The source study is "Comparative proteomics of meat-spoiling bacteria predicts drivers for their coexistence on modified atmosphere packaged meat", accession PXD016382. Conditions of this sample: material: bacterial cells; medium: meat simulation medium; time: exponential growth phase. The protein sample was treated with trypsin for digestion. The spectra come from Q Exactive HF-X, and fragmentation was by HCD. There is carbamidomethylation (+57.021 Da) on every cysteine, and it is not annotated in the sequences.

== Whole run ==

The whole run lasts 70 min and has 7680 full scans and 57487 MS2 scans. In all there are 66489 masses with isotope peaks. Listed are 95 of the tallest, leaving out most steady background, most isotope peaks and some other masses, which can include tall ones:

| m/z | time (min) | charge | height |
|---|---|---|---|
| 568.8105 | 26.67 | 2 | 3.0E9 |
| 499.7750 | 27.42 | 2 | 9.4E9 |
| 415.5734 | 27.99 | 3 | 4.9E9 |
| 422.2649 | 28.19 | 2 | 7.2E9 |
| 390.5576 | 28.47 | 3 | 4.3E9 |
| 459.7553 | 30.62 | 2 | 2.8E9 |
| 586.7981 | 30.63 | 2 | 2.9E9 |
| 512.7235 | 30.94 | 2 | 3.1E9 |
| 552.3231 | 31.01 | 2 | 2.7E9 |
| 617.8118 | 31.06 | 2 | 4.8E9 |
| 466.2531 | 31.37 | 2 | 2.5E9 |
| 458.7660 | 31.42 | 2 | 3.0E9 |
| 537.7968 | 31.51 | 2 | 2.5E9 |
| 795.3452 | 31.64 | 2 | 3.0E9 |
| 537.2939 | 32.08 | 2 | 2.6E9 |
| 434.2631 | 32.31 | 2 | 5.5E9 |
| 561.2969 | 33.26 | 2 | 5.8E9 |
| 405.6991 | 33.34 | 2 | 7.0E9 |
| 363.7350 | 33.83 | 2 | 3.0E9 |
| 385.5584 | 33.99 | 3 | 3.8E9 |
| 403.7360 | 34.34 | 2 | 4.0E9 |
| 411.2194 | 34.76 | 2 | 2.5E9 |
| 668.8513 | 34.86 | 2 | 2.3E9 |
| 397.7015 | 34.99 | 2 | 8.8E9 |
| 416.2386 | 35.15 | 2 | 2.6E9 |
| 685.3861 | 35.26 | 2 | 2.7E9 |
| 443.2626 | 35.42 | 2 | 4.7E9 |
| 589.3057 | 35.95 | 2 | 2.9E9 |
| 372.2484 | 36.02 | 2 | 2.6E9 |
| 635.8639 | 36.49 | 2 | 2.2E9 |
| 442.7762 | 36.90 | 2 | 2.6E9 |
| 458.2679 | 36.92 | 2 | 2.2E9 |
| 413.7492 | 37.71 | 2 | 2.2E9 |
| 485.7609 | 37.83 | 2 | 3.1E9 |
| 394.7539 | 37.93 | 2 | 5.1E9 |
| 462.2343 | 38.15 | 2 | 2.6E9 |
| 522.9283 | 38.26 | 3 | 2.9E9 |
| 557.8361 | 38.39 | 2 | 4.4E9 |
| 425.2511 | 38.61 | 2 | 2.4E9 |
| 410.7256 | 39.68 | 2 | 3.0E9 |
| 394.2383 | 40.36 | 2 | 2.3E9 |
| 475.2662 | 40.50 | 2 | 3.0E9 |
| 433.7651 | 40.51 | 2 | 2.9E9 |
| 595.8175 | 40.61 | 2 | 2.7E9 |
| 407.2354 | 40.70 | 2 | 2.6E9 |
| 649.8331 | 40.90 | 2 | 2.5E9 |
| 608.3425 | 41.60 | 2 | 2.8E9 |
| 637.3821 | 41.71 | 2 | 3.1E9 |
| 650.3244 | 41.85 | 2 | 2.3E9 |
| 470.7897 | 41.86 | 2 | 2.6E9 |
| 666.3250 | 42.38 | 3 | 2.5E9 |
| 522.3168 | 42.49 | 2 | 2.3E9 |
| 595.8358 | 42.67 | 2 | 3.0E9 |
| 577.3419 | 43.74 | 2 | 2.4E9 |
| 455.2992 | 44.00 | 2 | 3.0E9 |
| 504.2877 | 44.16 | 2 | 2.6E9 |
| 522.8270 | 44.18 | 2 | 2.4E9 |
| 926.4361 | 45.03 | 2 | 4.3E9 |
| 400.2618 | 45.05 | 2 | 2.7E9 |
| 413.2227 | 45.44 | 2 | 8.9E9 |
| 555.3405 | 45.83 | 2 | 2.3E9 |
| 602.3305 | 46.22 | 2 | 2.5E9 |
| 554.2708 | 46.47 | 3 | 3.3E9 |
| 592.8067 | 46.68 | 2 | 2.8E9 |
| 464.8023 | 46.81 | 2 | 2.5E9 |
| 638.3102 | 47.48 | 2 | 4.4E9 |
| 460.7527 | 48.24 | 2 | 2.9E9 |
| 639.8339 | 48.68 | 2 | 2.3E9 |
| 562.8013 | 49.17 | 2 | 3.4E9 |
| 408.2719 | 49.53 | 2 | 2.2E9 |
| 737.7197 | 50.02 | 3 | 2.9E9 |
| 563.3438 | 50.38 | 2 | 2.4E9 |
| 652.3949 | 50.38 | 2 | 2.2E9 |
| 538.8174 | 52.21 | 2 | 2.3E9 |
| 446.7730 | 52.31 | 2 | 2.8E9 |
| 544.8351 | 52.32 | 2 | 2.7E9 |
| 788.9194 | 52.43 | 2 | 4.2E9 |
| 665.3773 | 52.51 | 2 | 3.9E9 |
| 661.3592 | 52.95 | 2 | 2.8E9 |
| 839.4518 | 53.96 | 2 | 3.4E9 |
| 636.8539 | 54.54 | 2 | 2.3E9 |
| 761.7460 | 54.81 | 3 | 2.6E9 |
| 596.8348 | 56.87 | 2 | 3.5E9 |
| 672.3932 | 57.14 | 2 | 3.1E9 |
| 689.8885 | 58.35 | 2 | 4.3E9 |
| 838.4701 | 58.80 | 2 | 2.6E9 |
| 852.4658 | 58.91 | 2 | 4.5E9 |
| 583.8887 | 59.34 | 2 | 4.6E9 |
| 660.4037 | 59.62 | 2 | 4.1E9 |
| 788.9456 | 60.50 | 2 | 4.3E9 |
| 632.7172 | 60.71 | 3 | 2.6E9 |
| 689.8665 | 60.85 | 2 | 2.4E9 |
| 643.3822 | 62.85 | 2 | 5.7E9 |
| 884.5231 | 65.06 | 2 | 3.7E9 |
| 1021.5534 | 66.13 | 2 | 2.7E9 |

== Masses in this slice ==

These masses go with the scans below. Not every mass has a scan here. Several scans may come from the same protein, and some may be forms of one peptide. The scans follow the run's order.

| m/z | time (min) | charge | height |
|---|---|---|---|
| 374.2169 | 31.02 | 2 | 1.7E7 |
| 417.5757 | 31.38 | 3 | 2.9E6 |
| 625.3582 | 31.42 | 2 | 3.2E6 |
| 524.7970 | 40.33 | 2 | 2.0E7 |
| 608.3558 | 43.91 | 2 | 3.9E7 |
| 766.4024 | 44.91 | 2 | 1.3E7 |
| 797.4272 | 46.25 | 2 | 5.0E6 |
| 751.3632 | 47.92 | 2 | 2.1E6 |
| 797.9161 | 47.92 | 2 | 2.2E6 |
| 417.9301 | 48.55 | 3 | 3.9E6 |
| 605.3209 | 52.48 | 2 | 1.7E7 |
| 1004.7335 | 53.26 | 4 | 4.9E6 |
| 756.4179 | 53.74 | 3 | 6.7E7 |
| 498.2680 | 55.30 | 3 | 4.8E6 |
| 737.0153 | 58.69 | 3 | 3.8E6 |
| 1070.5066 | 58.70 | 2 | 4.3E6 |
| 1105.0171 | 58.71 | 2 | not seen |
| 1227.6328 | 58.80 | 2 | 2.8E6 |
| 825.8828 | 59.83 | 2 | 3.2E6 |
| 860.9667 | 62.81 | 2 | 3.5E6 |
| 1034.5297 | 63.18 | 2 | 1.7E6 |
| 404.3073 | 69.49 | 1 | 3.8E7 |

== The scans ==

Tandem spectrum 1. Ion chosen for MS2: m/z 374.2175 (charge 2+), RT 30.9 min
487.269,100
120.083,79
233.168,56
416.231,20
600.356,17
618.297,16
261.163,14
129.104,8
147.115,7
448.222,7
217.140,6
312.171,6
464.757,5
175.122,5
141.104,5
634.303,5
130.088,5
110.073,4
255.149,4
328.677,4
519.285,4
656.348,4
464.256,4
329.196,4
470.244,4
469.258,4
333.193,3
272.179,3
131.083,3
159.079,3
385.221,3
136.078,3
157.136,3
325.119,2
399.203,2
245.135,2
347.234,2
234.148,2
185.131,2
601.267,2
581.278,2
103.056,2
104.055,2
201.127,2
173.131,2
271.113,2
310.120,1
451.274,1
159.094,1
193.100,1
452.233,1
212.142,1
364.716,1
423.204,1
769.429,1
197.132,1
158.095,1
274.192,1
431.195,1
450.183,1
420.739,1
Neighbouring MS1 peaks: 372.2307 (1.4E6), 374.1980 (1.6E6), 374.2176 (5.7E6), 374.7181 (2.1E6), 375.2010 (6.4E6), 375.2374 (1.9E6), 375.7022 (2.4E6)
Leading candidate: FLASGPR
Confidence in the match: secure
Protein: Fumarate hydratase class II (fumC, A0A2X0QJE4)
Interpreted peaks:
immonium F: 120.083
internal-AS-CO: 131.083
internal-LA-CO: 157.136
y_1-NH3: 158.095
internal-AS: 159.079
y_1: 175.122
internal-LA: 185.131
a_2: 233.168
y_2-NH3: 255.149
b_2: 261.163
y_2: 272.179
y_3-NH3: 312.171
y_3: 329.196
y_4-NH3: 399.203
y_4: 416.231
y_5-H2O: 469.258
y_5-NH3: 470.244
y_5: 487.269
y_6: 600.356

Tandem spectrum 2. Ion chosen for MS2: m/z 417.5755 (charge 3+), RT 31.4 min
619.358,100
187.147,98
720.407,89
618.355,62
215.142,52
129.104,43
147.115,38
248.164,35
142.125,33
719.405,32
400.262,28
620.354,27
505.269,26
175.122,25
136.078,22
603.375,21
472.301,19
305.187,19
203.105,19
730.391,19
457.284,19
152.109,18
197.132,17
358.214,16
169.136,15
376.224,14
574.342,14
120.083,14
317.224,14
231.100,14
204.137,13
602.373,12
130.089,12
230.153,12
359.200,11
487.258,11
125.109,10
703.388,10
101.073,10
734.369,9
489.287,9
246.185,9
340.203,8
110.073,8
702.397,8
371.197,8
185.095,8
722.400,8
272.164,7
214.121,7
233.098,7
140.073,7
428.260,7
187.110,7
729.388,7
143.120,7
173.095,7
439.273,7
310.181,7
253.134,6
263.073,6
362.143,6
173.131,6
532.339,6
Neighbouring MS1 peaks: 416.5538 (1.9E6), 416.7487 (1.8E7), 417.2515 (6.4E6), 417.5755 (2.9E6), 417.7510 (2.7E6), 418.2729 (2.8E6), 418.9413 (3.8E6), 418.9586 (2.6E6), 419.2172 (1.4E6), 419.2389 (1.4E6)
Leading candidate: KAASVANYQLGK picked at isotope +1
Confidence in the match: probable
Protein: Fumarate hydratase class II (fumC, A0A2X0QJE4)
Interpreted peaks:
immonium Q: 101.073
y_1-H2O: 129.104
y_1-NH3: 130.089
immonium Y: 136.078
y_1: 147.115
y_2-NH3: 187.110
y_2: 204.137
y_3: 317.224
b_4-H2O: 340.203
b_4: 358.214
y_4-NH3: 428.260
b_5-H2O: 439.273
b_5: 457.284
y_6: 722.400

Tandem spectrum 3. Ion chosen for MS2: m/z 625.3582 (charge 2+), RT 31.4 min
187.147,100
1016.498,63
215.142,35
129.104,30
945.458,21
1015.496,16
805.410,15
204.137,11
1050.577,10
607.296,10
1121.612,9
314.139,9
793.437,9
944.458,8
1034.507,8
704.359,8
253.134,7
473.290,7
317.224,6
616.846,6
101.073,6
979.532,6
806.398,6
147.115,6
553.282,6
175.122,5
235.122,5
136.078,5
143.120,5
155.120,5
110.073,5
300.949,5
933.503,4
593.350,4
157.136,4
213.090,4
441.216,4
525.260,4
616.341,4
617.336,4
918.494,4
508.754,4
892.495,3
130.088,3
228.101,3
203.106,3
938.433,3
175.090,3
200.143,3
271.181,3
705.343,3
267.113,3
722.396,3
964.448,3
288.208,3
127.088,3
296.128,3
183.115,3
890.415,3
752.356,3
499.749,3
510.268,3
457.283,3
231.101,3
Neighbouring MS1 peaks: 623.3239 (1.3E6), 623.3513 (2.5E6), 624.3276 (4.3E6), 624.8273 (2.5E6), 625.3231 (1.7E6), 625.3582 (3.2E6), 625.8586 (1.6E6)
Leading candidate: KAASVANYQLGK
Confidence in the match: secure
Protein: Fumarate hydratase class II (fumC, A0A2X0QJE4)
Interpreted peaks:
immonium Q: 101.073
y_1-H2O: 129.104
y_1-NH3: 130.088
immonium Y: 136.078
y_1: 147.115
b_2-NH3: 183.115
b_2: 200.143
y_2: 204.137
b_3: 271.181
y_3: 317.224
b_5: 457.283
parent-NH3^2+: 616.846
y_6: 722.396
y_7: 793.437
y_8: 892.495
b_9: 933.503
y_9: 979.532
y_10: 1050.577
y_11: 1121.612

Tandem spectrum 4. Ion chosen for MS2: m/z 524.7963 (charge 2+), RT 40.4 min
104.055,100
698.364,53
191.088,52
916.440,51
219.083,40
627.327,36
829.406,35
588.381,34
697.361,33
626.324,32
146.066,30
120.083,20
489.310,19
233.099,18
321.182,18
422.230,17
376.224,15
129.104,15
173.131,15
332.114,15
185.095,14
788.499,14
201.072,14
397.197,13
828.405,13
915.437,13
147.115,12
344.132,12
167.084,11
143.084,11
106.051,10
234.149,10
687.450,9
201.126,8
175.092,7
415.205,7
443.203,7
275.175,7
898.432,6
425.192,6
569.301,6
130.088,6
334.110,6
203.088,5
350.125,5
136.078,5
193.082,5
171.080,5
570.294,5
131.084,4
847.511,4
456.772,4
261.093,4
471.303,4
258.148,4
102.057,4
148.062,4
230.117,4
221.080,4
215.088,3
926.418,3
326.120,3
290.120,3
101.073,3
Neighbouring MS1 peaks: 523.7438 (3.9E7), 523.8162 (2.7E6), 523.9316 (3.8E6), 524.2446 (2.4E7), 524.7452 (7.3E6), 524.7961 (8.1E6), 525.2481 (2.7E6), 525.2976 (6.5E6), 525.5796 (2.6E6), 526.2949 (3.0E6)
Leading candidate: EMTVVLTQK
Confidence in the match: secure
Protein: Fumarate hydratase class II (fumC, A0A2X0QJE4)
Interpreted peaks:
immonium Q: 101.073
a_1: 102.057
immonium M: 104.055
y_1-H2O: 129.104
y_1-NH3: 130.088
y_1: 147.115
a_2: 233.099
y_2-NH3: 258.148
b_2: 261.093
y_2: 275.175
b_3-H2O: 344.132
y_3: 376.224
b_4-H2O: 443.203
y_4-H2O: 471.303
y_4: 489.310
y_5: 588.381
y_6: 687.450
y_7: 788.499
Probably co-isolated: MSMAGFTSSK (2+, m/z 523.74): b_2 219.083, y_2 234.149, y_3 321.182, b_3 350.125, y_4 422.230, y_5 569.301, y_6 626.324, y_7 697.361, y_8 828.405, y_9 915.437

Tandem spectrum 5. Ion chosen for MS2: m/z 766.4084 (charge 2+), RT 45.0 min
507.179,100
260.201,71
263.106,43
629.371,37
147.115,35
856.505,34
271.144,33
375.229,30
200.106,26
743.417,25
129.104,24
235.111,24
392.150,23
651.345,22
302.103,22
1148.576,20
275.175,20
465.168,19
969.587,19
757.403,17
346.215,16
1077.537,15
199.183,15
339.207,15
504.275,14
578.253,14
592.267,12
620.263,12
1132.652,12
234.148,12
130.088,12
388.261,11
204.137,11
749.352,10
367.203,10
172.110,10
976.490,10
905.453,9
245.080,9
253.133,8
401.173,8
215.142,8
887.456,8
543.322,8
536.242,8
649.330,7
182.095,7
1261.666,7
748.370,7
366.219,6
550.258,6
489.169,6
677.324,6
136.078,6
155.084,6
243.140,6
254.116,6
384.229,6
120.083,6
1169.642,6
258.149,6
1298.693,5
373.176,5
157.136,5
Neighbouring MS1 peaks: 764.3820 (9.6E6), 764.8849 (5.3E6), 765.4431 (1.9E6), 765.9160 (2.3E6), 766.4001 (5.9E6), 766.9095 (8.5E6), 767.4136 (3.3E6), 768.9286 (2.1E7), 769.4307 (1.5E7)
Leading candidate: QAAIATACDEIIAGK
Confidence in the match: secure
Protein: Fumarate hydratase class II (fumC, A0A2X0QJE4)
Interpreted peaks:
y_1-H2O: 129.104
y_1-NH3: 130.088
y_1: 147.115
a_2: 172.110
b_2-H2O: 182.095
b_2: 200.106
y_2: 204.137
b_3-H2O: 253.133
b_3-NH3: 254.116
y_3-NH3: 258.149
b_3: 271.144
y_3: 275.175
b_4-H2O: 366.219
b_4-NH3: 367.203
b_4: 384.229
y_4: 388.261
parent-H2O^2+: 757.403
y_8: 905.453
y_9: 976.490
y_10: 1077.537
y_11: 1148.576
y_12: 1261.666

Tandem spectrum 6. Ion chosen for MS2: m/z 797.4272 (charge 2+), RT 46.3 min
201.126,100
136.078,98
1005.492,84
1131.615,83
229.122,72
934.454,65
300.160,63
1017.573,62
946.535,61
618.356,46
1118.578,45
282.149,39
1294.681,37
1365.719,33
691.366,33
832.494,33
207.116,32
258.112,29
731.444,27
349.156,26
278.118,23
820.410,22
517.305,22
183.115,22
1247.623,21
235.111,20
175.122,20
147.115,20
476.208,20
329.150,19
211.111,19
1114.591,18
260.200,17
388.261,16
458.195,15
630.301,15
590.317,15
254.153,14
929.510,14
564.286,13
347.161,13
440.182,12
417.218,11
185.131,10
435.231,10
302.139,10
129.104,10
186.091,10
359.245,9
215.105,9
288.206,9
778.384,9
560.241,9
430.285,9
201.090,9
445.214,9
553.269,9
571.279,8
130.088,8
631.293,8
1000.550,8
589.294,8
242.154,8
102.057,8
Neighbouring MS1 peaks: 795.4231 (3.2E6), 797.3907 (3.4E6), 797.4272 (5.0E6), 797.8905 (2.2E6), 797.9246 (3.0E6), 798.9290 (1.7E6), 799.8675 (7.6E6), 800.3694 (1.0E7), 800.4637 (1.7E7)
Leading candidate: EVAYNANTLTEQLK
Confidence in the match: probable
Protein: YtxH domain-containing protein (CNY62_03310, A0A1D2LPN1)
Interpreted peaks:
a_1: 102.057
y_1-H2O: 129.104
y_1-NH3: 130.088
immonium Y: 136.078
y_1: 147.115
internal-NA: 186.091
a_2: 201.126
internal-AY-CO: 207.116
b_2-H2O: 211.111
b_2: 229.122
internal-AY: 235.111
internal-QL: 242.154
internal-EQ: 258.112
y_2: 260.200
internal-YN: 278.118
b_3-H2O: 282.149
b_3: 300.160
internal-AYN: 349.156
y_3: 388.261
b_4-H2O: 445.214
y_4: 517.305
b_5-NH3: 560.241
y_5: 618.356
b_6-H2O: 630.301
y_6: 731.444
y_7: 832.494
y_8-NH3: 929.510
y_8: 946.535
y_9-NH3: 1000.550
y_9: 1017.573
y_10-NH3: 1114.591
y_10: 1131.615
y_11: 1294.681
y_12: 1365.719
Probably co-isolated: SSTAELANETCAAIR (2+, m/z 797.39): y_1 175.122, y_2 288.206, b_4 347.161, y_3 359.245, y_4 430.285, b_5 476.208, b_6 589.294, y_5 590.317, y_6 691.366, y_7 820.410, y_8 934.454, y_9 1005.492, y_10 1118.578, y_11 1247.623

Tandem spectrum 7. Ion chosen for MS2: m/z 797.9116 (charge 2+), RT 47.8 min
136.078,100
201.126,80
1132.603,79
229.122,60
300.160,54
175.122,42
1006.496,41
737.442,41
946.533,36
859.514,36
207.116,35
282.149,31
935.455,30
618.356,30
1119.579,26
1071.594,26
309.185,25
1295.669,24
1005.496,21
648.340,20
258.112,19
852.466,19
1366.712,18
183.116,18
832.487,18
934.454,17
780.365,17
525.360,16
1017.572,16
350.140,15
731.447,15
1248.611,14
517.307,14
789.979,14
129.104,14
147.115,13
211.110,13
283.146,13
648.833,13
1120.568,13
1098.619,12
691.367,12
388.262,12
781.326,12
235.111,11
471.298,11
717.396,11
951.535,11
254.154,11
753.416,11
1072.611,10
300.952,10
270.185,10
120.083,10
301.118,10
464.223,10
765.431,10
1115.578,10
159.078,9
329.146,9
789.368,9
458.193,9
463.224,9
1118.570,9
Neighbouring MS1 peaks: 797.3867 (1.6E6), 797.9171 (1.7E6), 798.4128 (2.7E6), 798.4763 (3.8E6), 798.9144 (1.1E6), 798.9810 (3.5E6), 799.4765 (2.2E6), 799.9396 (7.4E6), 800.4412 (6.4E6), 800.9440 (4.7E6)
Compared with scan 6, this peptide measures about 0.97 Da heavier. The peaks in common include scan 6's y_1, y_3, y_4, y_5, y_6, y_7, y_8 and y_9. Shifted by that mass: that scan's y_10 to 1132.603, y_11 to 1295.669, y_12 to 1366.712.
Leading candidate: EVAYN(deam)ANTLTEQLK
Confidence in the match: secure
Protein: YtxH domain-containing protein (CNY62_03310, A0A1D2LPN1)
Interpreted peaks:
y_1-H2O: 129.104
immonium Y: 136.078
y_1: 147.115
a_2: 201.126
internal-AY-CO: 207.116
b_2-H2O: 211.110
b_2: 229.122
internal-AY: 235.111
internal-EQ: 258.112
b_3-H2O: 282.149
b_3: 300.160
internal-N(deam)AN: 301.118
internal-AYN(deam): 350.140
y_3: 388.262
b_4: 463.224
y_4: 517.307
y_5: 618.356
y_11^2+: 648.340
y_6: 731.447
y_7: 832.487
y_8: 946.533
y_9: 1017.572
y_10-NH3: 1115.578
y_10: 1132.603
y_11: 1295.669
y_12: 1366.712

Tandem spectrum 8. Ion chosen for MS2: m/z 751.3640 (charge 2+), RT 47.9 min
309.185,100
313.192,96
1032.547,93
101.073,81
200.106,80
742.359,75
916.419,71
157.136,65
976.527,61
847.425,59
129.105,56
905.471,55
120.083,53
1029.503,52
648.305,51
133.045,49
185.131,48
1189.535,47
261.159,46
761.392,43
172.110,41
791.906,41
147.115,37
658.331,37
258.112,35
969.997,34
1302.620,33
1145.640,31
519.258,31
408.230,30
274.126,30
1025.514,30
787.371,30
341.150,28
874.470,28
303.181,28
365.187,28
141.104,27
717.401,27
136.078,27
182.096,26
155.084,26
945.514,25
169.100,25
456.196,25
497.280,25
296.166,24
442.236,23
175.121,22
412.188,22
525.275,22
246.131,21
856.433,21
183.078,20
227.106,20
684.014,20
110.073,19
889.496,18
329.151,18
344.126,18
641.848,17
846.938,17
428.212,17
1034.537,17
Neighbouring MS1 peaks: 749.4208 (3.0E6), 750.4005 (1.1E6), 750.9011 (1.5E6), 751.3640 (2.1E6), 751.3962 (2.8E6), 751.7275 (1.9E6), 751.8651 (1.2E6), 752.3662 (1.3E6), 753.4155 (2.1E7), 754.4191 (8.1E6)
Leading candidate: QALCIEESYFNK
Confidence in the match: secure
Protein: GntR family transcriptional regulator (yydK, A0A1D2KKU4)
Interpreted peaks:
a_1: 101.073
immonium F: 120.083
y_1-H2O: 129.105
immonium C(cam): 133.045
immonium Y: 136.078
y_1: 147.115
a_2: 172.110
b_2-H2O: 182.096
b_2-NH3: 183.078
b_2: 200.106
y_2: 261.159
b_3-NH3: 296.166
b_3: 313.192
y_3: 408.230
b_4-NH3: 456.196
y_5: 658.331
parent-H2O^2+: 742.359
y_6: 787.371
y_7: 916.419
y_8: 1029.503
y_9: 1189.535
y_10: 1302.620
Probably co-isolated: LAQEVQGNEHISALIESEQR (3+, m/z 751.06): y_1 175.121, b_2 185.131, y_2 303.181, b_4 442.236, y_4 519.258, y_5 648.305, y_6 761.392, y_7 874.470, y_8 945.514, y_9 1032.547, y_10 1145.640

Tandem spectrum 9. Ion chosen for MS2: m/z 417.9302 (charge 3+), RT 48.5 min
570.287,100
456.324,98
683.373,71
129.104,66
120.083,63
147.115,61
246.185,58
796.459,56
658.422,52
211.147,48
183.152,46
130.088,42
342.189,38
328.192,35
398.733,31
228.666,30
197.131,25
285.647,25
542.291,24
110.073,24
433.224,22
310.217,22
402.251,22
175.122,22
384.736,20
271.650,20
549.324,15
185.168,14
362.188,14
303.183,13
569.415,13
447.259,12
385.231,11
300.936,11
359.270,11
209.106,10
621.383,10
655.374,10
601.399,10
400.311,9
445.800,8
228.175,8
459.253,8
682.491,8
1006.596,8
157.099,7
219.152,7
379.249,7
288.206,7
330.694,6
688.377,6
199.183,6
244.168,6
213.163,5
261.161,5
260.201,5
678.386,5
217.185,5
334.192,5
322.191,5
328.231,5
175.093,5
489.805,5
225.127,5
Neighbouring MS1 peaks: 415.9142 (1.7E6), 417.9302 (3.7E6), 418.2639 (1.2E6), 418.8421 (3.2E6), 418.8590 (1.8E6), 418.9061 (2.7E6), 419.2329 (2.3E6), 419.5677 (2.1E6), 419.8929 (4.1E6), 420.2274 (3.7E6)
Leading candidate: (pyro)-QIHAHLLPIVK
Confidence in the match: secure
Protein: Fumarate hydratase class II (fumC, A0A2X0QJE4)
Interpreted peaks:
immonium H: 110.073
y_1-H2O: 129.104
y_1-NH3: 130.088
y_1: 147.115
internal-LP-CO: 183.152
internal-IV-CO: 185.168
a_2: 197.131
internal-HA: 209.106
internal-LP: 211.147
internal-IV: 213.163
b_2: 225.127
y_2-H2O: 228.175
y_4^2+: 228.666
y_2: 246.185
b_5^2+: 285.647
internal-PIV: 310.217
internal-IHA: 322.191
a_3: 334.192
b_6^2+: 342.189
y_3: 359.270
b_3: 362.188
b_7^2+: 398.733
b_4: 433.224
y_8^2+: 445.800
b_8^2+: 447.259
y_4: 456.324
internal-IHAH: 459.253
a_5: 542.291
y_5: 569.415
b_5: 570.287
a_6: 655.374
y_6: 682.491
b_6: 683.373
b_7: 796.459
b_9: 1006.596

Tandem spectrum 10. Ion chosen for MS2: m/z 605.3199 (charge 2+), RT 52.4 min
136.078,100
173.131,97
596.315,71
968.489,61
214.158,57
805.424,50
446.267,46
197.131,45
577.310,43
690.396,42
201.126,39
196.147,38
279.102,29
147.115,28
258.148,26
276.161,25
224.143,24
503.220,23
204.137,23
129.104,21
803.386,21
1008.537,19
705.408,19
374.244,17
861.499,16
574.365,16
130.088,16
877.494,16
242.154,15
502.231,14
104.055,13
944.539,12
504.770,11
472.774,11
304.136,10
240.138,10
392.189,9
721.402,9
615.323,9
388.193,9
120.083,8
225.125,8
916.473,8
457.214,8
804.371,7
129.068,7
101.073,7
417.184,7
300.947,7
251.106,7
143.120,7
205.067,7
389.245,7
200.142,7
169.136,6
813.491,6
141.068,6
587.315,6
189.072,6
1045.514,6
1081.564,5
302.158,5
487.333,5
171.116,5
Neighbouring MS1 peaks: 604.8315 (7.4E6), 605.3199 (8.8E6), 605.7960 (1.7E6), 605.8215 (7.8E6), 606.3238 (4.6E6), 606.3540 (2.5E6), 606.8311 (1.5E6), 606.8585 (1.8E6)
Leading candidate: QLYDLMGIEK
Confidence in the match: secure
Protein: Magnesium transporter (BTBSAS_30075, A0A1D2K7D8)
Interpreted peaks:
a_1: 101.073
immonium M: 104.055
y_1-H2O: 129.104
y_1-NH3: 130.088
immonium Y: 136.078
internal-GI-CO: 143.120
y_1: 147.115
internal-GI: 171.116
internal-MG: 189.072
a_2: 214.158
b_2-H2O: 224.143
b_2-NH3: 225.125
b_2: 242.154
internal-YD-CO: 251.106
y_2-H2O: 258.148
y_2: 276.161
internal-YD: 279.102
internal-LMG: 302.158
b_3-NH3: 388.193
y_3: 389.245
internal-LYD: 392.189
internal-DLMG: 417.184
y_4: 446.267
b_4-NH3: 503.220
y_5: 577.310
parent-H2O^2+: 596.315
b_5-H2O: 615.323
y_6: 690.396
b_7-H2O: 803.386
b_7-NH3: 804.371
y_7: 805.424
b_8-H2O: 916.473
y_8: 968.489
b_9-H2O: 1045.514
Probably co-isolated: SIM(ox)GVMSLGIGK (2+, m/z 604.83): b_2 201.126, y_2 204.137, y_4 374.244, y_5 487.333, y_6 574.365, y_7 705.408, y_9 861.499, y_10 1008.537

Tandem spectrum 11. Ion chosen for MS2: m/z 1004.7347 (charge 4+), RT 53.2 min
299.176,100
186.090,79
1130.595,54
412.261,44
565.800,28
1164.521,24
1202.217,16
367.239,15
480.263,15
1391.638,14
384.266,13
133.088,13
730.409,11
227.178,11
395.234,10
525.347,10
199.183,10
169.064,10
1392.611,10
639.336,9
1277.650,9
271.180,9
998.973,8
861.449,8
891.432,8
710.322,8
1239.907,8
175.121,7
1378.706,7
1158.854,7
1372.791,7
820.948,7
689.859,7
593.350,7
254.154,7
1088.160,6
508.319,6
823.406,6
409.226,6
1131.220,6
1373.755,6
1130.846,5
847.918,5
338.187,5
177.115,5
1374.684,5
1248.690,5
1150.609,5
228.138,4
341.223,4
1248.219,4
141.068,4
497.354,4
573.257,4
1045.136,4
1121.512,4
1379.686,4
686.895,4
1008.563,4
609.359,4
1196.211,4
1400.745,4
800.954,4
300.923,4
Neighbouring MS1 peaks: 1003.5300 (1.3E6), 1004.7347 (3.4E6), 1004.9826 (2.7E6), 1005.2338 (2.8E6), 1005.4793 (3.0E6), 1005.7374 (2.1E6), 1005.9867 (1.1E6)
Leading candidate: ANLLITEENVHPNDDVNMSQSSNDTFPTAMHIAAYR
Confidence in the match: secure
Protein: Fumarate hydratase class II (fumC, A0A2X0QJE4)
Interpreted peaks:
b_2-NH3: 169.064
y_1: 175.121
b_2: 186.090
internal-LL-CO: 199.183
internal-LL: 227.178
internal-NL: 228.138
a_3: 271.180
b_3: 299.176
y_2: 338.187
internal-NLL: 341.223
a_4: 384.266
b_4-NH3: 395.234
y_3: 409.226
b_4: 412.261
y_4: 480.263
a_5: 497.354
b_5-NH3: 508.319
b_5: 525.347
y_10^2+: 565.800
y_5: 593.350
y_11^2+: 639.336
y_12^2+: 689.859
y_6: 730.409
y_15^2+: 847.918
y_7: 861.449
y_16^2+: 891.432
y_18^2+: 998.973
y_20^2+: 1121.512
y_10: 1130.595
y_30^3+: 1130.846
y_31^3+: 1164.521
y_32^3+: 1202.217
y_33^3+: 1239.907
y_11: 1277.650
y_12: 1378.706
y_25^2+: 1391.638

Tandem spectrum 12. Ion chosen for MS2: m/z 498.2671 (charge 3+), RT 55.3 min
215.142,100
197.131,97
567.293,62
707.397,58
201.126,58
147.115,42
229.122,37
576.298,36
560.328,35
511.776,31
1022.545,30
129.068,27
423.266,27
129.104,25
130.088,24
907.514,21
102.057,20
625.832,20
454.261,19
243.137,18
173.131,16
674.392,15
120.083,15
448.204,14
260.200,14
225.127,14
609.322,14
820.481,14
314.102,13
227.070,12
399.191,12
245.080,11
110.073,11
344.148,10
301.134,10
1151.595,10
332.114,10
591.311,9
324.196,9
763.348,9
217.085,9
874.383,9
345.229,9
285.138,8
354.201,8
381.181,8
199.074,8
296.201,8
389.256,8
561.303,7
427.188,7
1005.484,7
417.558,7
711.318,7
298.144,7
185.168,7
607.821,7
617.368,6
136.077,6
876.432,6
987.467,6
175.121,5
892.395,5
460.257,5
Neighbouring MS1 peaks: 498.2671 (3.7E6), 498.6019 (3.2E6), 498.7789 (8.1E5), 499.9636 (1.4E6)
Leading candidate: EIVEDSIFHYLK
Confidence in the match: secure
Protein: GntR family transcriptional regulator (yydK, A0A1D2KKU4)
Interpreted peaks:
a_1: 102.057
immonium H: 110.073
immonium F: 120.083
y_1-H2O: 129.104
y_1-NH3: 130.088
immonium Y: 136.077
y_1: 147.115
internal-SI-CO: 173.131
internal-SI: 201.126
a_2: 215.142
internal-ED-CO: 217.085
b_2-H2O: 225.127
internal-ED-H2O: 227.070
internal-VE: 229.122
b_2: 243.137
internal-ED: 245.080
y_2: 260.200
internal-FH: 285.138
internal-HY: 301.134
internal-EDS-H2O: 314.102
b_3-H2O: 324.196
internal-EDS: 332.114
internal-VED: 344.148
y_5^2+: 354.201
y_10^3+: 417.558
y_3: 423.266
internal-FHY: 448.204
y_7^2+: 454.261
y_8^2+: 511.776
y_4: 560.328
y_9-H2O^2+: 567.293
y_9^2+: 576.298
y_10^2+: 625.832
y_5: 707.397
y_6: 820.481
y_7: 907.514
y_8: 1022.545
y_9: 1151.595

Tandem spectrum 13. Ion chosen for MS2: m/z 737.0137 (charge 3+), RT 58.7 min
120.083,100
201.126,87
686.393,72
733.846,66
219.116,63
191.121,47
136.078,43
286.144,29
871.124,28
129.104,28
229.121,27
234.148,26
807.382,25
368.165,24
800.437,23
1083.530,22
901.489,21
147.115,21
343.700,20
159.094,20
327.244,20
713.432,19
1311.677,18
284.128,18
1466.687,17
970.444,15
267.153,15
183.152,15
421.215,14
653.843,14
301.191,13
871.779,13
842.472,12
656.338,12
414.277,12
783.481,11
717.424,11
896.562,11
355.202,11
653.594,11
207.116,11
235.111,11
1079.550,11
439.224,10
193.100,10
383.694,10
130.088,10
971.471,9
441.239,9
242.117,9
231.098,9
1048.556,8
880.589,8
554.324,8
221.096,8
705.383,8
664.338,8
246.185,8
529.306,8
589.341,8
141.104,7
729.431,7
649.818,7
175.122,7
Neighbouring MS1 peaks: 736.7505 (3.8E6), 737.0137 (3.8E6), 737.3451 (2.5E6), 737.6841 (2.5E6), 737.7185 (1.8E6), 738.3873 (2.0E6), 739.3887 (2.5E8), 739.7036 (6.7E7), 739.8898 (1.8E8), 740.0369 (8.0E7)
Leading candidate: DIGYFFPDTDDAFKDIDSK
Confidence in the match: probable
Protein: 2-C-methyl-D-erythritol 2,4-cyclodiphosphate synthase (ispF, A0A1D2JVB8)
Interpreted peaks:
immonium F: 120.083
y_1-H2O: 129.104
y_1-NH3: 130.088
immonium Y: 136.078
y_1: 147.115
a_2: 201.126
b_2: 229.121
y_2: 234.148
b_3: 286.144
internal-GYF: 368.165
y_6: 705.383
y_13^2+: 733.846
y_14^2+: 807.382
y_13: 1466.687

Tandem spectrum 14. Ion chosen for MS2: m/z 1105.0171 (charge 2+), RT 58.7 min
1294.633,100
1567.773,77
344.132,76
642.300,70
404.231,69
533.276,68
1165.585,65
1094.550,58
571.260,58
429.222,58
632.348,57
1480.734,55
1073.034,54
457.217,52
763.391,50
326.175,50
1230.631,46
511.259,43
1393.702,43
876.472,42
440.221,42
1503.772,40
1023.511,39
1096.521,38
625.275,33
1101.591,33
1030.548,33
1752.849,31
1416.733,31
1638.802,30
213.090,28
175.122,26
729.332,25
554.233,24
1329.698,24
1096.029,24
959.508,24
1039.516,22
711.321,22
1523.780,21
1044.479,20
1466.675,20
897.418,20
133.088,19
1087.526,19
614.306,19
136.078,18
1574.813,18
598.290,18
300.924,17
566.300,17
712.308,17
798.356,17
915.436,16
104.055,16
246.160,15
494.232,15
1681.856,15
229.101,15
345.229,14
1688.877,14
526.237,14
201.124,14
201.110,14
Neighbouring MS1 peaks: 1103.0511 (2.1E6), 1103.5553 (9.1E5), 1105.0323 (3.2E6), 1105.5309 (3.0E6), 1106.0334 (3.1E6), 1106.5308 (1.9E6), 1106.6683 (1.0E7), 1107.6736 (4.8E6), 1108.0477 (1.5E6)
Leading candidate: DIGYFFPDTDDAFKDIDSK
Confidence in the match: uncertain
Protein: 2-C-methyl-D-erythritol 2,4-cyclodiphosphate synthase (ispF, A0A1D2JVB8), if the peptide is right
Interpreted peaks:
immonium Y: 136.078
a_2: 201.124
y_14-H2O^2+: 798.356
y_13: 1466.675

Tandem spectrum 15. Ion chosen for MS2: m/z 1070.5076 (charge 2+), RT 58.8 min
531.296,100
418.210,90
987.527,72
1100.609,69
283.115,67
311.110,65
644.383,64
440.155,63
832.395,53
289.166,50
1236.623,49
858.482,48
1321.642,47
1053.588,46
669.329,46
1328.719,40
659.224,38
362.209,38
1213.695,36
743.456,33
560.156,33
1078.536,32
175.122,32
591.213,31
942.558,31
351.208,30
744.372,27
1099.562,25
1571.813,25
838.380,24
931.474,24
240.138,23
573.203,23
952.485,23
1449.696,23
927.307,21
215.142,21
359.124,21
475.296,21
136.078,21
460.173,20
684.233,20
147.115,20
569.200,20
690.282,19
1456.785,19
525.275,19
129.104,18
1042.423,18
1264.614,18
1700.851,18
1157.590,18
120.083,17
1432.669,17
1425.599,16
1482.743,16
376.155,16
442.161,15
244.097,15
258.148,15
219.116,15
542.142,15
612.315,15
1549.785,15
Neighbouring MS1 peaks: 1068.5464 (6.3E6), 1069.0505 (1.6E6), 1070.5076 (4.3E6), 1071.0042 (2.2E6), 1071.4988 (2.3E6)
Leading candidate: M(ox)YEEDQDLLEDVIIENR
Confidence in the match: secure
Protein: Magnesium transporter (BTBSAS_30075, A0A1D2K7D8)
Interpreted peaks:
immonium Y: 136.078
y_1: 175.122
internal-DQ: 244.097
a_2: 283.115
y_2: 289.166
b_2: 311.110
internal-DQD: 359.124
b_3-CH4SO: 376.155
y_3: 418.210
b_3: 440.155
y_4: 531.296
b_4: 569.200
y_5: 644.383
b_5: 684.233
y_6: 743.456
y_7: 858.482
y_8: 987.527
y_9: 1100.609
y_10: 1213.695
y_11: 1328.719
y_12: 1456.785
y_13: 1571.813
y_14: 1700.851

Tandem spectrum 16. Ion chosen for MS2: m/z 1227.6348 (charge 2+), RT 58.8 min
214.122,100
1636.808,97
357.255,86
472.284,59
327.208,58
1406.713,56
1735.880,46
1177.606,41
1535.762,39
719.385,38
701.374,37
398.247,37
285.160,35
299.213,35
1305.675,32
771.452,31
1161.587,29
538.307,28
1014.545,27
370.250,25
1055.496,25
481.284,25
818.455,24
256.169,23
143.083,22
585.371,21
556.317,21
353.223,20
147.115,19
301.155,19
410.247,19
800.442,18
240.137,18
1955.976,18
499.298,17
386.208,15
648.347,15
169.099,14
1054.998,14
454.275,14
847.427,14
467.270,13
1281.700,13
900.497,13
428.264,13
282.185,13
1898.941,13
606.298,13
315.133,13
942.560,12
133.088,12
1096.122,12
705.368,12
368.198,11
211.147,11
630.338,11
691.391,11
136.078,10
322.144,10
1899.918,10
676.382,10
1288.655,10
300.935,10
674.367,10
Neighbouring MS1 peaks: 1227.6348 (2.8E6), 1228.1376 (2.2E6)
Leading candidate: AAALATGYVTETQYNEWIDPLK
Confidence in the match: secure
Protein: Fumarate hydratase class II (fumC, A0A2X0QJE4)
Interpreted peaks:
immonium Y: 136.078
b_2: 143.083
y_1: 147.115
internal-PL: 211.147
b_3: 214.122
internal-AAL: 256.169
a_4: 299.213
internal-TGY: 322.144
b_4: 327.208
y_3: 357.255
a_5: 370.250
b_5: 398.247
y_4-H2O: 454.275
y_4: 472.284
b_6-H2O: 481.284
b_6: 499.298
b_7-H2O: 538.307
b_7: 556.317
y_5: 585.371
a_8: 691.391
b_8-H2O: 701.374
b_8: 719.385
y_6: 771.452
b_9-H2O: 800.442
b_9: 818.455
y_7: 900.497
y_8: 1014.545
y_9: 1177.606
y_10: 1305.675
y_11: 1406.713
y_12: 1535.762
y_13: 1636.808
y_14: 1735.880
y_15: 1898.941
y_16: 1955.976

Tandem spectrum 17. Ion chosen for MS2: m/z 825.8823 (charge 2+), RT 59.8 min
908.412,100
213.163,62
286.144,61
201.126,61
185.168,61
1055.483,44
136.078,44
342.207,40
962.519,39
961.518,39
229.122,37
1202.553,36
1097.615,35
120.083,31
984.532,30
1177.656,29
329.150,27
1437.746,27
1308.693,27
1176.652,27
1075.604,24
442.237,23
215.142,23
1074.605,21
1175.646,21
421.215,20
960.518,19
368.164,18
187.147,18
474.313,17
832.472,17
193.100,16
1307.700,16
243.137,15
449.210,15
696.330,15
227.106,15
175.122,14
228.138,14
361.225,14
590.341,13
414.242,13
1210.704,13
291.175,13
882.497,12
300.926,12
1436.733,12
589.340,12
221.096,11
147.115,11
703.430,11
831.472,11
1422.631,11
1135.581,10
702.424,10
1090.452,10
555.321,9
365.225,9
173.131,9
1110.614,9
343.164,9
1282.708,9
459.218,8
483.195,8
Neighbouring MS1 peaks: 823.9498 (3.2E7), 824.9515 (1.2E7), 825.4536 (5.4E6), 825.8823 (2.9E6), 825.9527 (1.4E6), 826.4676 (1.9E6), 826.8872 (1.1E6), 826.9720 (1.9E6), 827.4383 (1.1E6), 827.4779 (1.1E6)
Relative to scan 13, this peptide measures about 558.27 Da lighter. Shared peaks include that scan's b_2, b_3 and y_1. Moved by the same mass: scan 13's y_13 to 908.412 (y_8 here).
Leading candidate: DIGYFFPDTDDAFK
Confidence in the match: secure
Protein: 2-C-methyl-D-erythritol 2,4-cyclodiphosphate synthase (ispF, A0A1D2JVB8)
Interpreted peaks:
immonium F: 120.083
immonium Y: 136.078
y_1: 147.115
a_2: 201.126
b_2: 229.122
b_3: 286.144
y_3: 365.225
internal-GYF: 368.164
a_4: 421.215
b_4: 449.210
y_6: 696.330
y_8: 908.412
y_9: 1055.483
y_10: 1202.553
y_12: 1422.631
Probably co-isolated: VDNLIIGGGLAYTFAK (2+, m/z 826.47): b_3 329.150, b_4 442.237, b_5 555.321, y_10 984.532, y_11 1097.615, y_12 1210.704

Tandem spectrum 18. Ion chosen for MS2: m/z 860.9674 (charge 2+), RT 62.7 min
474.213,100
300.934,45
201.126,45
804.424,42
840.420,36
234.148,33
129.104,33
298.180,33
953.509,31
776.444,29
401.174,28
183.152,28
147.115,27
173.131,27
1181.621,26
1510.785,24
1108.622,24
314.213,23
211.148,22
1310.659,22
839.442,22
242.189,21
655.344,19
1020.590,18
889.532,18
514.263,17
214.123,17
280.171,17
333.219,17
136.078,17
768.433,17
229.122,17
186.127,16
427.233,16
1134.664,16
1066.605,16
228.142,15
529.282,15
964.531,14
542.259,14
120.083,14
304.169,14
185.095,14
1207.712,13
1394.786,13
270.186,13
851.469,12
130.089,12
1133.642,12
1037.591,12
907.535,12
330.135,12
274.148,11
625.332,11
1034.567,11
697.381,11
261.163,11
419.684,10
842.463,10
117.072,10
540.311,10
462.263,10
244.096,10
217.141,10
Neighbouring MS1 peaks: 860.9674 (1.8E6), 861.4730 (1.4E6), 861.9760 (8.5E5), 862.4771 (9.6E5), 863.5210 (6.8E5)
Leading candidate: LPSLEDLITNYEVSK
Confidence in the match: secure
Protein: GntR family transcriptional regulator (yydK, A0A1D2KKU4)
Interpreted peaks:
y_1-H2O: 129.104
y_1-NH3: 130.089
immonium Y: 136.078
y_1: 147.115
a_2: 183.152
b_2: 211.148
y_2: 234.148
a_3: 270.186
b_3-H2O: 280.171
b_3: 298.180
y_3: 333.219
y_4: 462.263
b_5: 540.311
y_5: 625.332
b_6: 655.344
b_7: 768.433
y_14^2+: 804.424
y_7: 840.420
y_8: 953.509
y_9: 1066.605
y_10: 1181.621
y_11: 1310.659
y_13: 1510.785

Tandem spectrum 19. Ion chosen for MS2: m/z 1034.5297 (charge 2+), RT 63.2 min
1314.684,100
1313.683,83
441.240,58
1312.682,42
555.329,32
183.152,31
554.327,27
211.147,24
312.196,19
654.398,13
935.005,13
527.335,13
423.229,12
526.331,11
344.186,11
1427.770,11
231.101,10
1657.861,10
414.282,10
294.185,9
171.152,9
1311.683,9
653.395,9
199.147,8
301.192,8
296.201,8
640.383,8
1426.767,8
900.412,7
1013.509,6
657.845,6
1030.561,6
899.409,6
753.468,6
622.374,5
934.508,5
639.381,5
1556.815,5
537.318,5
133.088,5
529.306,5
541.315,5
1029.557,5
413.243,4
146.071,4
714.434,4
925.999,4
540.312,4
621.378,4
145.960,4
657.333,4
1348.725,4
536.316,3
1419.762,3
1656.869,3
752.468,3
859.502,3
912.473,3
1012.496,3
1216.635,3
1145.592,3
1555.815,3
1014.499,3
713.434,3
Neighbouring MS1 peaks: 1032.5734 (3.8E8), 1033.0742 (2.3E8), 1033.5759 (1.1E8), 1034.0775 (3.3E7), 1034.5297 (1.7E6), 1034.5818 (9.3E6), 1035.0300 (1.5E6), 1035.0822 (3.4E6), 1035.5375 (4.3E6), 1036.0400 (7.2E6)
Leading candidate: GFTDDLADFNLSANVLEVK
Confidence in the match: uncertain
Protein: GntR family transcriptional regulator (yydK, A0A1D2KKU4), if the peptide is right
Interpreted peaks:
y_8: 859.502
y_11-NH3: 1216.635
y_12: 1348.725
y_13: 1419.762

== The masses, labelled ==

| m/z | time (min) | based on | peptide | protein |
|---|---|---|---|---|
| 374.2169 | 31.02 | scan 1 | FLASGPR | fumC |
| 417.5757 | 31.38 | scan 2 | KAASVANYQLGK picked at isotope +1 | fumC |
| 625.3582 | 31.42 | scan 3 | KAASVANYQLGK | fumC |
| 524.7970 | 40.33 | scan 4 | EMTVVLTQK | fumC |
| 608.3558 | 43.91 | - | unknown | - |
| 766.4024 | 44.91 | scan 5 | QAAIATACDEIIAGK | fumC |
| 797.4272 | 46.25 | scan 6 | EVAYNANTLTEQLK | YtxH domain-containing protein (A0A1D2LPN1) |
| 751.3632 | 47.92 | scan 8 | QALCIEESYFNK | yydK |
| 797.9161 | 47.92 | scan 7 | EVAYN(deam)ANTLTEQLK | YtxH domain-containing protein (A0A1D2LPN1) |
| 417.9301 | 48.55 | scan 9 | (pyro)-QIHAHLLPIVK | fumC |
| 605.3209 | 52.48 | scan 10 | QLYDLMGIEK | Magnesium transporter (A0A1D2K7D8) |
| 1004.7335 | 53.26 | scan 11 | ANLLITEENVHPNDDVNMSQSSNDTFPTAMHIAAYR | fumC |
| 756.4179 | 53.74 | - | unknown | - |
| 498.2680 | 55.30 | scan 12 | EIVEDSIFHYLK | yydK |
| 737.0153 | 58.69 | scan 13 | DIGYFFPDTDDAFKDIDSK | ispF |
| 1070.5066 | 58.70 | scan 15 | M(ox)YEEDQDLLEDVIIENR | Magnesium transporter (A0A1D2K7D8) |
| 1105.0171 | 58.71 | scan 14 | DIGYFFPDTDDAFKDIDSK (uncertain) | ispF, if the peptide is right |
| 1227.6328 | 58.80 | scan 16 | AAALATGYVTETQYNEWIDPLK | fumC |
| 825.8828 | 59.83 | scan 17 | DIGYFFPDTDDAFK | ispF |
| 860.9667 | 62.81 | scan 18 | LPSLEDLITNYEVSK | yydK |
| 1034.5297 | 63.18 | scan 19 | GFTDDLADFNLSANVLEVK (uncertain) | yydK, if the peptide is right |
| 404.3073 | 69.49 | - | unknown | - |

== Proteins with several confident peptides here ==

- Scans 1, 2, 3, 4, 5, 9, 11 and 16: 7 peptides of Fumarate hydratase class II (fumC, A0A2X0QJE4). These scans cover residues 52-63, 69-83, 113-168, 291-297 and 431-452 of its 461 residues.
- Scans 8, 12 and 18: 3 peptides of GntR family transcriptional regulator (yydK, A0A1D2KKU4). These scans cover residues 26-40, 132-143 and 152-163 of its 236 residues. Scan 19 may belong here too.
- Scans 10 and 15: 2 peptides of Magnesium transporter (BTBSAS_30075, A0A1D2K7D8). These scans cover residues 171-180 and 207-223 of its 314 residues.
- Scans 13 and 17: 2 peptides of 2-C-methyl-D-erythritol 2,4-cyclodiphosphate synthase (ispF, A0A1D2JVB8). These scans cover residues 58-76 of its 158 residues. Scan 14 may belong here too.